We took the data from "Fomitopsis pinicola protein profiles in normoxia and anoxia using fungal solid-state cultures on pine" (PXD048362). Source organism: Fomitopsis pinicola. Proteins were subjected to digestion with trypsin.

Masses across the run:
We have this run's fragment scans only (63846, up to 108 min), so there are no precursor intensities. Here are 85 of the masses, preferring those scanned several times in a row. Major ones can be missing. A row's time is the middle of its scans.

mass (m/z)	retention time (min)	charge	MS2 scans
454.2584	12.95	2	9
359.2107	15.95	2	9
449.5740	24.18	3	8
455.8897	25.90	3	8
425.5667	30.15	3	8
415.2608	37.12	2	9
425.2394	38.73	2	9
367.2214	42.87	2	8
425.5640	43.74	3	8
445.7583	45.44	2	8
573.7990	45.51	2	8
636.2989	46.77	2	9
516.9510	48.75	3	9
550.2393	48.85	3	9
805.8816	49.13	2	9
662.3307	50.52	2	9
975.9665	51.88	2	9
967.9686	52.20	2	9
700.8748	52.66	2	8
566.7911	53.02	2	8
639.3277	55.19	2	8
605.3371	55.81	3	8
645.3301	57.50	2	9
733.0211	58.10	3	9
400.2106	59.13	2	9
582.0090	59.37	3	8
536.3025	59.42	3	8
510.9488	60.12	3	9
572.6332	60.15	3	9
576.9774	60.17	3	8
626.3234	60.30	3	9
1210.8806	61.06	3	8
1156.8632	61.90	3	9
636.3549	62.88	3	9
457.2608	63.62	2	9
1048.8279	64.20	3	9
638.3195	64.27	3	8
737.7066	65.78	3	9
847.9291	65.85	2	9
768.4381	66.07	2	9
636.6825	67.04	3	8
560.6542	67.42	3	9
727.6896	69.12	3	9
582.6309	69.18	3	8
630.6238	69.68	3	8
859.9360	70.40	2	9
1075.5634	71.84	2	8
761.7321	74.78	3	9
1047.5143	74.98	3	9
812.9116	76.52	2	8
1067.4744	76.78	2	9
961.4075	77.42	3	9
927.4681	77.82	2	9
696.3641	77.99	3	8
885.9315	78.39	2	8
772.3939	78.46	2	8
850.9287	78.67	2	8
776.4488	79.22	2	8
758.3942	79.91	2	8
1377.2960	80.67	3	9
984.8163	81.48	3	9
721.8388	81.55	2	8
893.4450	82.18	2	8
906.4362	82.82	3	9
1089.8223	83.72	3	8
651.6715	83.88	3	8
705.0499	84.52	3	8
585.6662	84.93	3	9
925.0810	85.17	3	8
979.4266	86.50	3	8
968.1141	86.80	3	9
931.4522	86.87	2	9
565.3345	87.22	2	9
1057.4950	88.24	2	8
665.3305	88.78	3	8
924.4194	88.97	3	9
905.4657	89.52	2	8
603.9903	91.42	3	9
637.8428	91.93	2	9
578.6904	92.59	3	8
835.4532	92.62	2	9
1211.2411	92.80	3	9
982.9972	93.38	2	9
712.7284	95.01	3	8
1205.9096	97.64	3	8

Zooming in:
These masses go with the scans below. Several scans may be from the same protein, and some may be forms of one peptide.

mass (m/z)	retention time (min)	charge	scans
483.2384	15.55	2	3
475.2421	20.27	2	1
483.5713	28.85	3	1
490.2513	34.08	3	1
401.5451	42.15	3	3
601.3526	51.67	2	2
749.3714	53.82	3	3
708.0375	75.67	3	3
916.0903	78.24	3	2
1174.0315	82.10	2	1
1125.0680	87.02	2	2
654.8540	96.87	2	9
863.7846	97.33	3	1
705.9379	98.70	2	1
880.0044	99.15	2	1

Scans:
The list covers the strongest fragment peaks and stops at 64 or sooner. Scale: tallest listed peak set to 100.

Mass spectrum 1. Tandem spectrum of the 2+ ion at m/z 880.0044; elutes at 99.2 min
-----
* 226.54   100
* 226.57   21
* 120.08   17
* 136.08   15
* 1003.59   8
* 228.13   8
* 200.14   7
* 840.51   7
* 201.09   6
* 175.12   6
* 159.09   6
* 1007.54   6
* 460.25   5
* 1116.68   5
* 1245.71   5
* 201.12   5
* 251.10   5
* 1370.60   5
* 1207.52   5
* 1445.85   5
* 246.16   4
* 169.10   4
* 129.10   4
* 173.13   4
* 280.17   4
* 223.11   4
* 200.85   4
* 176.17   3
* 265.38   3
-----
Peak annotations: F immonium at 120.08 | y8 at 1003.59 | b2 at 201.09 | y1 at 175.12 | y9 at 1116.68 | y10 at 1245.71 | y12 at 1445.85
Interpretation: EAISLELDLINIFIR 90%

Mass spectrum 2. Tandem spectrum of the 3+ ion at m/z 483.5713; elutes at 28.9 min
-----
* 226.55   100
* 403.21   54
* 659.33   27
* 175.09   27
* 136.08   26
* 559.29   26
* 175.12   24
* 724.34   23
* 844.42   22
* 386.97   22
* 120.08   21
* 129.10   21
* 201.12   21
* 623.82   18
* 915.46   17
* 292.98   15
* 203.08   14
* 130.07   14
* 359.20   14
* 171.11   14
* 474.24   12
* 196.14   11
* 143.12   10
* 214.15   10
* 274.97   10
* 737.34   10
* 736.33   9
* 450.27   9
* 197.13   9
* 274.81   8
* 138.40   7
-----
Peak annotations: y3 at 403.21 | y12++ at 659.33 | a2 at 175.09 | y10++ at 559.29 | y1 at 175.12 | y11++ at 623.82 | b2 at 203.08
Interpretation: MAETGALTRDPMR 90%

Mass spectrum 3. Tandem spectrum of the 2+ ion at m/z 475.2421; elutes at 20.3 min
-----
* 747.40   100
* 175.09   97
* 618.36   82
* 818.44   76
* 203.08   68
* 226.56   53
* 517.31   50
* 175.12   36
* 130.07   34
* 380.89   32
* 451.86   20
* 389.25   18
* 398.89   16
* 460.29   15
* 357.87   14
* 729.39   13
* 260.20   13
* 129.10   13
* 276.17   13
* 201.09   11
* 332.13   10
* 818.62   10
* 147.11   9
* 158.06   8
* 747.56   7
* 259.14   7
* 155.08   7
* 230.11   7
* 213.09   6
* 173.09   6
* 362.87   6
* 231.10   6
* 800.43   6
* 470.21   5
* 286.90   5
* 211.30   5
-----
Peak annotations: y7 at 747.40 | a2 at 175.09 | y6 at 618.36 | y8 at 818.44 | b2 at 203.08 | y5 at 517.31 | y1 at 175.12 | y3 at 389.25 | y4 at 460.29 | y7-H2O at 729.39 | y2 at 276.17 | int. AE at 201.09 | b3 at 332.13 | y2-NH3 at 259.14 | int. TGA at 230.11 | int. ET-H2O at 213.09 | int. AE-CO at 173.09 | int. ET at 231.10 | y8-H2O at 800.43
Interpretation: MAETGALTR 99%

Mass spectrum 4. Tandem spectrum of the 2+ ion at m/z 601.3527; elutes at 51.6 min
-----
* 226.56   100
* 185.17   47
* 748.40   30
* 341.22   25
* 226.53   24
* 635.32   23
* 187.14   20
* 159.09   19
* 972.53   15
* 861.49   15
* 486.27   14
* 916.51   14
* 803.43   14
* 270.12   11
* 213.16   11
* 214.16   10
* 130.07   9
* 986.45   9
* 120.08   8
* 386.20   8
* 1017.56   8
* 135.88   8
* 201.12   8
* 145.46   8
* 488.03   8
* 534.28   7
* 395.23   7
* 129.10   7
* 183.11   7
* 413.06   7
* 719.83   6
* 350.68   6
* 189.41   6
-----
Peak annotations: a2 at 185.17 | y6 at 748.40 | b3 at 341.22 | y5 at 635.32 | y8-NH3 at 972.53 | y7 at 861.49 | y8-H2O++ at 486.27 | b2 at 213.16 | y3-NH3 at 386.20 | y4 at 534.28 | y1-H2O at 129.10
Interpretation: IVQILTMQQK 99%

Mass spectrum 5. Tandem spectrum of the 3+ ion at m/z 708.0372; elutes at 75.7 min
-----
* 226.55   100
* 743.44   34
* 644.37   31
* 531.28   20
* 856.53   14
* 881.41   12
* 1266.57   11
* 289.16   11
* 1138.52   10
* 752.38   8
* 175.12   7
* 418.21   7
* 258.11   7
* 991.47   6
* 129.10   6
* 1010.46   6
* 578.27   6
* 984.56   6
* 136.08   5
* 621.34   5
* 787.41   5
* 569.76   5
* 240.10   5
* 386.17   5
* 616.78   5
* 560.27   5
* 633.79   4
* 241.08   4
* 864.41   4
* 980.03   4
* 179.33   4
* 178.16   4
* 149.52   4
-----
Peak annotations: y6 at 743.44 | y5 at 644.37 | y4 at 531.28 | y7 at 856.53 | b7 at 881.41 | b10 at 1266.57 | y2 at 289.16 | b9 at 1138.52 | b6 at 752.38 | y1 at 175.12 | y3 at 418.21 | int. EQ at 258.11 | b8-H2O at 991.47 | b5 at 621.34 | b13-H2O++ at 787.41 | b9++ at 569.76 | int. EQ-H2O at 240.10 | int. QEQ at 386.17 | b10++ at 633.79 | b7-NH3 at 864.41
Interpretation: ELLHQMEQEQIVLLENR 99%

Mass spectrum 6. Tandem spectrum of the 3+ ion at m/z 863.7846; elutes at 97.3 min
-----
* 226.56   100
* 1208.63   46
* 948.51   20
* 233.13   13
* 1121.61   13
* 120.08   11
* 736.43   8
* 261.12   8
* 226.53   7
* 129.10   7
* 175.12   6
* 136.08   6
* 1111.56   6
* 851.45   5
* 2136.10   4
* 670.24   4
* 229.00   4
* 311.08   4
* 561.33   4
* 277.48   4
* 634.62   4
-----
Peak annotations: y10 at 1208.63 | y8 at 948.51 | int. PY-CO at 233.13 | b10 at 1121.61 | F immonium at 120.08 | y6 at 736.43 | int. PY at 261.12 | y1 at 175.12 | Y immonium at 136.08 | y9 at 1111.56 | y7 at 851.45
Interpretation: TKFALGLFENPYPYPDYLATLR 90%

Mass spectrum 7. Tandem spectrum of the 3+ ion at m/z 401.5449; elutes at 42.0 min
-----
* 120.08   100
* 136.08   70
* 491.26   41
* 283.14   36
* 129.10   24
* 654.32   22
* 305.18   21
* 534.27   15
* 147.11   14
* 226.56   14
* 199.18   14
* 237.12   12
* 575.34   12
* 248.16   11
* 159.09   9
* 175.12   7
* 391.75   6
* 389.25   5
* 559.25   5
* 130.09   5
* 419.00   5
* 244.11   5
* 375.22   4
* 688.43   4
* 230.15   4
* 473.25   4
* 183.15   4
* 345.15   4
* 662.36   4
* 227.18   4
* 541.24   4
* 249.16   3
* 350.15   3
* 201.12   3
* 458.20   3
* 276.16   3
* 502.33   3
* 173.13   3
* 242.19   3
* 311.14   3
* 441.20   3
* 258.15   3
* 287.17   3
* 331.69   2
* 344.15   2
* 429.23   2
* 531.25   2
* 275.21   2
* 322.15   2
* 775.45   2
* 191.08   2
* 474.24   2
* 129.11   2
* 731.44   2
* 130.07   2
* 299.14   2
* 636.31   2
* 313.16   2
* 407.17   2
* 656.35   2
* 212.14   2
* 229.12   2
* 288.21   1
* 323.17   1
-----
Peak annotations: F immonium at 120.08 | Y immonium at 136.08 | y4 at 534.27 | a2 at 237.12 | y1 at 175.12 | y5 at 662.36 | y5++ at 331.69 | y6 at 775.45 | R immonium at 129.11 | y5-NH3++ at 323.17
Interpretation: TYYLKPFDR 85%

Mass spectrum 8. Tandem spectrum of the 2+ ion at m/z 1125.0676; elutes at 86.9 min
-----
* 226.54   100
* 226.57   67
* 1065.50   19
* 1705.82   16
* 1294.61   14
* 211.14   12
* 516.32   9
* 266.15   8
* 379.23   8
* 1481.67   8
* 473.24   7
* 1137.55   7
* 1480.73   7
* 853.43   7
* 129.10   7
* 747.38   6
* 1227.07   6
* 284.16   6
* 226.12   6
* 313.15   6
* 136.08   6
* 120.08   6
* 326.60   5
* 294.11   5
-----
Peak annotations: y8 at 1065.50 | y15 at 1705.82 | y11 at 1294.61 | b2 at 211.14 | int. PVS-H2O at 266.15 | b4-H2O at 379.23 | y3 at 473.24 | y13 at 1480.73 | y1-H2O at 129.10 | int. PVS at 284.16 | int. PQS at 313.15 | Y immonium at 136.08 | F immonium at 120.08
Interpretation: LPVSFPQSVGTAPAFYNYYK 90%

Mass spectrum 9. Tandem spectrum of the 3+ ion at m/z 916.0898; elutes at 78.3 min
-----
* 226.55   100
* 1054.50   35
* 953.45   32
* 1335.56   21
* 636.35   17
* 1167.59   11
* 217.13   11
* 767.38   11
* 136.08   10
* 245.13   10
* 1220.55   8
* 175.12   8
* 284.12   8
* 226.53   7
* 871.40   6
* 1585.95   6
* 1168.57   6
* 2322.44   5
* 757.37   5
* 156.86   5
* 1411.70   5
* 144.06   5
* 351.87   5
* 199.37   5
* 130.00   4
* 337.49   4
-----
Peak annotations: y10 at 1054.50 | y9 at 953.45 | b11 at 1335.56 | y6 at 636.35 | y11 at 1167.59 | int. PF-CO at 217.13 | y7 at 767.38 | Y immonium at 136.08 | int. PF at 245.13 | b10 at 1220.55 | y1 at 175.12 | b7 at 871.40 | b6 at 757.37 | y13 at 1411.70
Interpretation: WGRVEENYGEDPFLTGEMGAAYVR 90%

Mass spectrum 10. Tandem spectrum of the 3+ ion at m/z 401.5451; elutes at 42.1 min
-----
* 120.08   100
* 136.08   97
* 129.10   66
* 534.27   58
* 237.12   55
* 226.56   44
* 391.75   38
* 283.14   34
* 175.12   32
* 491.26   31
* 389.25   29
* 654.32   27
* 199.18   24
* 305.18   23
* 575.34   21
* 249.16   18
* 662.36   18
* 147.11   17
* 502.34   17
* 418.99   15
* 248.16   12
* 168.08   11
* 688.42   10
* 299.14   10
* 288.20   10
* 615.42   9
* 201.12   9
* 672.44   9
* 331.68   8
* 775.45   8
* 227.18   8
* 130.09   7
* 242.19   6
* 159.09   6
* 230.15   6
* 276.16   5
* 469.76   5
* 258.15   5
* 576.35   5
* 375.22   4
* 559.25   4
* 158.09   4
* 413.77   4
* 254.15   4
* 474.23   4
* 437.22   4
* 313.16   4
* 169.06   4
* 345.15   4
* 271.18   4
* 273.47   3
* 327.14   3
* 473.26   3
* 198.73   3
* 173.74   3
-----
Same precursor as scan 7 and at about the same time. The peaks in common include that scan's y1, y4, y5, y5++ and y6.
Peak annotations: F immonium at 120.08 | Y immonium at 136.08 | y4 at 534.27 | a2 at 237.12 | y1 at 175.12 | y5 at 662.36 | int. YY-CO at 299.14 | y5++ at 331.68 | y6 at 775.45 | int. LK at 242.19 | y7++ at 469.76 | y1-NH3 at 158.09 | y3 at 437.22 | int. YY at 327.14
Interpretation: TYYLKPFDR 99%

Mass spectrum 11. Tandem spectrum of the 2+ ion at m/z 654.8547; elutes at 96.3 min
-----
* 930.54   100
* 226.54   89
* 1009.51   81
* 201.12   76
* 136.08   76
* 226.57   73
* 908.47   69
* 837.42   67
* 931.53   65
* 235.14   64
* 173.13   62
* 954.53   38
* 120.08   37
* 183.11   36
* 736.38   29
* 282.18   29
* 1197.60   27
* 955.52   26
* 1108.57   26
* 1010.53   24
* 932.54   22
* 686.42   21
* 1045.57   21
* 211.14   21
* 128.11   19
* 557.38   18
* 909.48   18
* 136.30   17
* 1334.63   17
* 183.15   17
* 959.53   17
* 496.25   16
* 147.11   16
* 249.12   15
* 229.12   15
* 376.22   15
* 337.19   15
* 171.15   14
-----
Peak annotations: none
Interpretation: unassigned

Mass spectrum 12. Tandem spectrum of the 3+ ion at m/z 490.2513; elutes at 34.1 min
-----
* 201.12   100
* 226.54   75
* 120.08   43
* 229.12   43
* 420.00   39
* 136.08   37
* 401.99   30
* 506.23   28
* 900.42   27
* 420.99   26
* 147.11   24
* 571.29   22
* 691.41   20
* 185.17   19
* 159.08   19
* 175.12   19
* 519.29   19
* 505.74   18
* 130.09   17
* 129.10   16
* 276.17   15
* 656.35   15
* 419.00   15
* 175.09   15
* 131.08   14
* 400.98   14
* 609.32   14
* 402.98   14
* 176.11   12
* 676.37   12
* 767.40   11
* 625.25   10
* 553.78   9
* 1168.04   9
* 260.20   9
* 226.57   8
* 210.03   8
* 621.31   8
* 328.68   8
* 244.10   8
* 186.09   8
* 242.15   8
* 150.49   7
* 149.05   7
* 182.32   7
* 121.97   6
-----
Peak annotations: a2 at 201.12 | b2 at 229.12 | y8 at 900.42 | y10++ at 571.29 | y1 at 175.12 | y5 at 519.29 | y9-H2O++ at 505.74 | y6 at 656.35 | y6++ at 328.68
Interpretation: DLVLQDEHSVSAR 99%

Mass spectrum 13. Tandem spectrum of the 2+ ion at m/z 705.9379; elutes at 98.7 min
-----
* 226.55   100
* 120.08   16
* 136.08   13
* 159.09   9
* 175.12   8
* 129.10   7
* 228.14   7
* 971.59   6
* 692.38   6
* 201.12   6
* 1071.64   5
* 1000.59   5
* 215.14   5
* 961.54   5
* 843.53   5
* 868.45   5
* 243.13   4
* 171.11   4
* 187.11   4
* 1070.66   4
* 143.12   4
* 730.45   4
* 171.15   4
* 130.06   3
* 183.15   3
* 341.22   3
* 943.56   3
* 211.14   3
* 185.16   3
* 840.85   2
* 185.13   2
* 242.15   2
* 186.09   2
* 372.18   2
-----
Peak annotations: y1 at 175.12 | b3 at 228.14 | y8 at 971.59 | y7 at 843.53 | b2 at 171.11 | y9 at 1070.66 | a2 at 143.12 | y6 at 730.45 | b4 at 341.22
Interpretation: VAGLVQITLDLLR 99%

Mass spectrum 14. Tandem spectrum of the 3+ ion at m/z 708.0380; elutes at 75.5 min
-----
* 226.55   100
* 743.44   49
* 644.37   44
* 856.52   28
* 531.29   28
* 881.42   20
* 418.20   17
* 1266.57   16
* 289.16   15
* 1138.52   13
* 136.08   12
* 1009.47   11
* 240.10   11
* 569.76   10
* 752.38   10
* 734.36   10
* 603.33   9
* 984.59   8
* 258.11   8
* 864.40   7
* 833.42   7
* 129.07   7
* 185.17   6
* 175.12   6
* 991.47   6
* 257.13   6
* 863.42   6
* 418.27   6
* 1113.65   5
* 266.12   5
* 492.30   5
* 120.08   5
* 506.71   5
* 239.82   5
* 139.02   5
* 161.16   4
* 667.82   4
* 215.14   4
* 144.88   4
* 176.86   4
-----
The same precursor as scan 5 and at about the same time. Shared peaks include that scan's b10, y1, y2, y3, y4, y5, y6 and y7.
Peak annotations: y6 at 743.44 | y5 at 644.37 | y7 at 856.52 | y4 at 531.29 | b7 at 881.42 | y3 at 418.20 | b10 at 1266.57 | y2 at 289.16 | b9 at 1138.52 | b8 at 1009.47 | int. EQ-H2O at 240.10 | b9++ at 569.76 | b6 at 752.38 | b6-H2O at 734.36 | b5-H2O at 603.33 | y8 at 984.59 | int. EQ at 258.11 | b7-NH3 at 864.40 | y1 at 175.12 | b8-H2O at 991.47 | b7-H2O at 863.42 | int. HQ at 266.12 | int. LLHQ at 492.30 | a2 at 215.14
Interpretation: ELLHQMEQEQIVLLENR 99%

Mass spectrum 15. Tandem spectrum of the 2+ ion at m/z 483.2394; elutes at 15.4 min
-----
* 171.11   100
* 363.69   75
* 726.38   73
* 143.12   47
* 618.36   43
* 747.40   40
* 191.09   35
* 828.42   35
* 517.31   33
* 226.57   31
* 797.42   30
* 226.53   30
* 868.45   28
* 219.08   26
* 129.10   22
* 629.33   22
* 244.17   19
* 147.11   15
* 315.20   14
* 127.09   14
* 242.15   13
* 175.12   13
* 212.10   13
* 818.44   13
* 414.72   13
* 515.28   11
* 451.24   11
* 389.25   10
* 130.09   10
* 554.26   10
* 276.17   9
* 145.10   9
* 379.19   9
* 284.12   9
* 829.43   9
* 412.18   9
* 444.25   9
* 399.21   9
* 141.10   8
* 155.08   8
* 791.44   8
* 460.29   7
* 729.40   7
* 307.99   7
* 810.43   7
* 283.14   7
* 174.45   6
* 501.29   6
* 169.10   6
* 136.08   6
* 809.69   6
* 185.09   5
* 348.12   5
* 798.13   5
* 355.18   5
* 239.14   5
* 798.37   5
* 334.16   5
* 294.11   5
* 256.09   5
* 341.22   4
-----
Against scan 3, this peptide measures about 15.99 Da heavier. Recurring here: scan 3's y1, y2, y3, y4, y5, y6, y7 and y8. Moved by the same mass: scan 3's b2 to 219.08, b3 to 348.12.
Peak annotations: y6 at 618.36 | y7 at 747.40 | a2 at 191.09 | y5 at 517.31 | b2 at 219.08 | int. GAL at 242.15 | y1 at 175.12 | y8 at 818.44 | parent-CH4SO++ at 451.24 | y3 at 389.25 | y2 at 276.17 | b3-CH4SO at 284.12 | b2-CH4SO at 155.08 | y4 at 460.29 | y7-H2O at 729.40 | b3 at 348.12
Interpretation: M[Oxidation]AETGALTR 99%

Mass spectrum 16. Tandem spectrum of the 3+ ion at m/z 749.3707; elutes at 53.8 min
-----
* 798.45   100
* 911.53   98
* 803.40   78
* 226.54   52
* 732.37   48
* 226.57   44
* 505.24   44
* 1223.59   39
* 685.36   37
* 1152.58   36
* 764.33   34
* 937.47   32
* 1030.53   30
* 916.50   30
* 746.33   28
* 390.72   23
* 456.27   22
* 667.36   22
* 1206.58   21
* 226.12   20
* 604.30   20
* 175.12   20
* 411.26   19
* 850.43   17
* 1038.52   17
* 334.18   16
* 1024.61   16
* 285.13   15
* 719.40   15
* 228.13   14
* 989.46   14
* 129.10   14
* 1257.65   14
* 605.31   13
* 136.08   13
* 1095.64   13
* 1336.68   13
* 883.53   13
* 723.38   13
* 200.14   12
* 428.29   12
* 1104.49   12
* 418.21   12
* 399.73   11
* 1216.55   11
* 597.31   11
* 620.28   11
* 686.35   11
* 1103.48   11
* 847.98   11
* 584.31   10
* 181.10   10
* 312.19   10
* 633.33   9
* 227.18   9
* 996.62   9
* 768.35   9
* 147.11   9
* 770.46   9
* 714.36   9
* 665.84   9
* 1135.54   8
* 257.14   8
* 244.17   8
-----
Peak annotations: y8 at 803.40 | y7 at 732.37 | y5 at 505.24 | b7 at 764.33 | y10 at 1030.53 | y9 at 916.50 | b7-H2O at 746.33 | y6 at 604.30 | y1 at 175.12 | b2 at 285.13 | int. GGL at 228.13 | b9 at 989.46 | y13 at 1257.65 | Y immonium at 136.08 | y4 at 418.21 | b12 at 1216.55 | b5 at 620.28 | b11 at 1103.48 | y3++ at 181.10 | y7-H2O at 714.36 | a2 at 257.14
Interpretation: HFTAYGSPQGGLNLAQVSGGER 99%
Likely interfering peptide: RLENATILIANTSMDTDKIK (3+), giving y1 at 147.11 | b5 at 584.31 | b6 at 685.36 | y6 at 719.40 | b7 at 798.45 | b8 at 911.53 | y8 at 937.47 | b9 at 1024.61 | y9 at 1038.52 | y11 at 1223.59 | y12 at 1336.68

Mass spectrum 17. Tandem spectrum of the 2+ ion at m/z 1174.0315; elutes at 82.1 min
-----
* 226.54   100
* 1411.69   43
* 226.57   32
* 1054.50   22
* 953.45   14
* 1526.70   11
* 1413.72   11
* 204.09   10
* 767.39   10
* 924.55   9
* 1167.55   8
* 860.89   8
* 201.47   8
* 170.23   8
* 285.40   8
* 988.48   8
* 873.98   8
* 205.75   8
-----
Compared with scan 9, this peptide measures about 399.20 Da lighter. Shared peaks include scan 9's y7, y9, y10 and y13.
Peak annotations: y13 at 1411.69 | y10 at 1054.50 | y9 at 953.45 | y14 at 1526.70 | y7 at 767.39
Interpretation: VEENYGEDPFLTGEMGAAYVR 90%

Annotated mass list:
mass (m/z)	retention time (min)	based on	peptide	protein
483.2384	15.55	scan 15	M[Oxidation]AETGALTR	Bax inhibitor family protein (S8EEA3)
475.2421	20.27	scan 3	MAETGALTR	Bax inhibitor family protein (S8EEA3)
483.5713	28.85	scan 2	MAETGALTRDPMR	Bax inhibitor family protein (S8EEA3)
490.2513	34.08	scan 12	DLVLQDEHSVSAR	Man1/Src1 C-terminal domain-containing protein (S8G769)
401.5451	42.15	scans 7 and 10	TYYLKPFDR	Fibronectin type III-like domain-containing protein (S8E4U6)
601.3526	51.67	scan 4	IVQILTMQQK	Bax inhibitor family protein (S8EEA3)
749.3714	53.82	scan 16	HFTAYGSPQGGLNLAQVSGGER	Fibronectin type III-like domain-containing protein (S8E4U6)
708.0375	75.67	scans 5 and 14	ELLHQMEQEQIVLLENR	Fibronectin type III-like domain-containing protein (S8E4U6)
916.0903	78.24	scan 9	WGRVEENYGEDPFLTGEMGAAYVR	Fibronectin type III-like domain-containing protein (S8E4U6)
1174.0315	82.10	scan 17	VEENYGEDPFLTGEMGAAYVR	Fibronectin type III-like domain-containing protein (S8E4U6)
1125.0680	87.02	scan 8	LPVSFPQSVGTAPAFYNYYK	Fibronectin type III-like domain-containing protein (S8E4U6)
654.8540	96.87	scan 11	no label	-
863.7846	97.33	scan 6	TKFALGLFENPYPYPDYLATLR	Fibronectin type III-like domain-containing protein (S8E4U6)
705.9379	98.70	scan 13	VAGLVQITLDLLR	Man1/Src1 C-terminal domain-containing protein (S8G769)
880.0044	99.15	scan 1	EAISLELDLINIFIR	Bax inhibitor family protein (S8EEA3)

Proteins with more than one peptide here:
- Scans 1, 2, 3, 4 and 15: 4 peptides of Bax inhibitor family protein (FOMPIDRAFT_1023245, S8EEA3, Fomitopsis schrenkii). These scans cover residues 295-332 of its 334 residues.
- Scans 5, 6, 7, 8, 9, 10, 14, 16 and 17: 7 peptides of Fibronectin type III-like domain-containing protein (FOMPIDRAFT_281612, S8E4U6, Fomitopsis schrenkii). These scans cover residues 220-243, 267-288, 292-300, 421-442, 448-464 and 655-674 of its 832 residues.
- Scans 12 and 13: 2 peptides of Man1/Src1 C-terminal domain-containing protein (FOMPIDRAFT_1034005, S8G769, Fomitopsis schrenkii). These scans cover residues 761-773 and 798-810 of its 865 residues.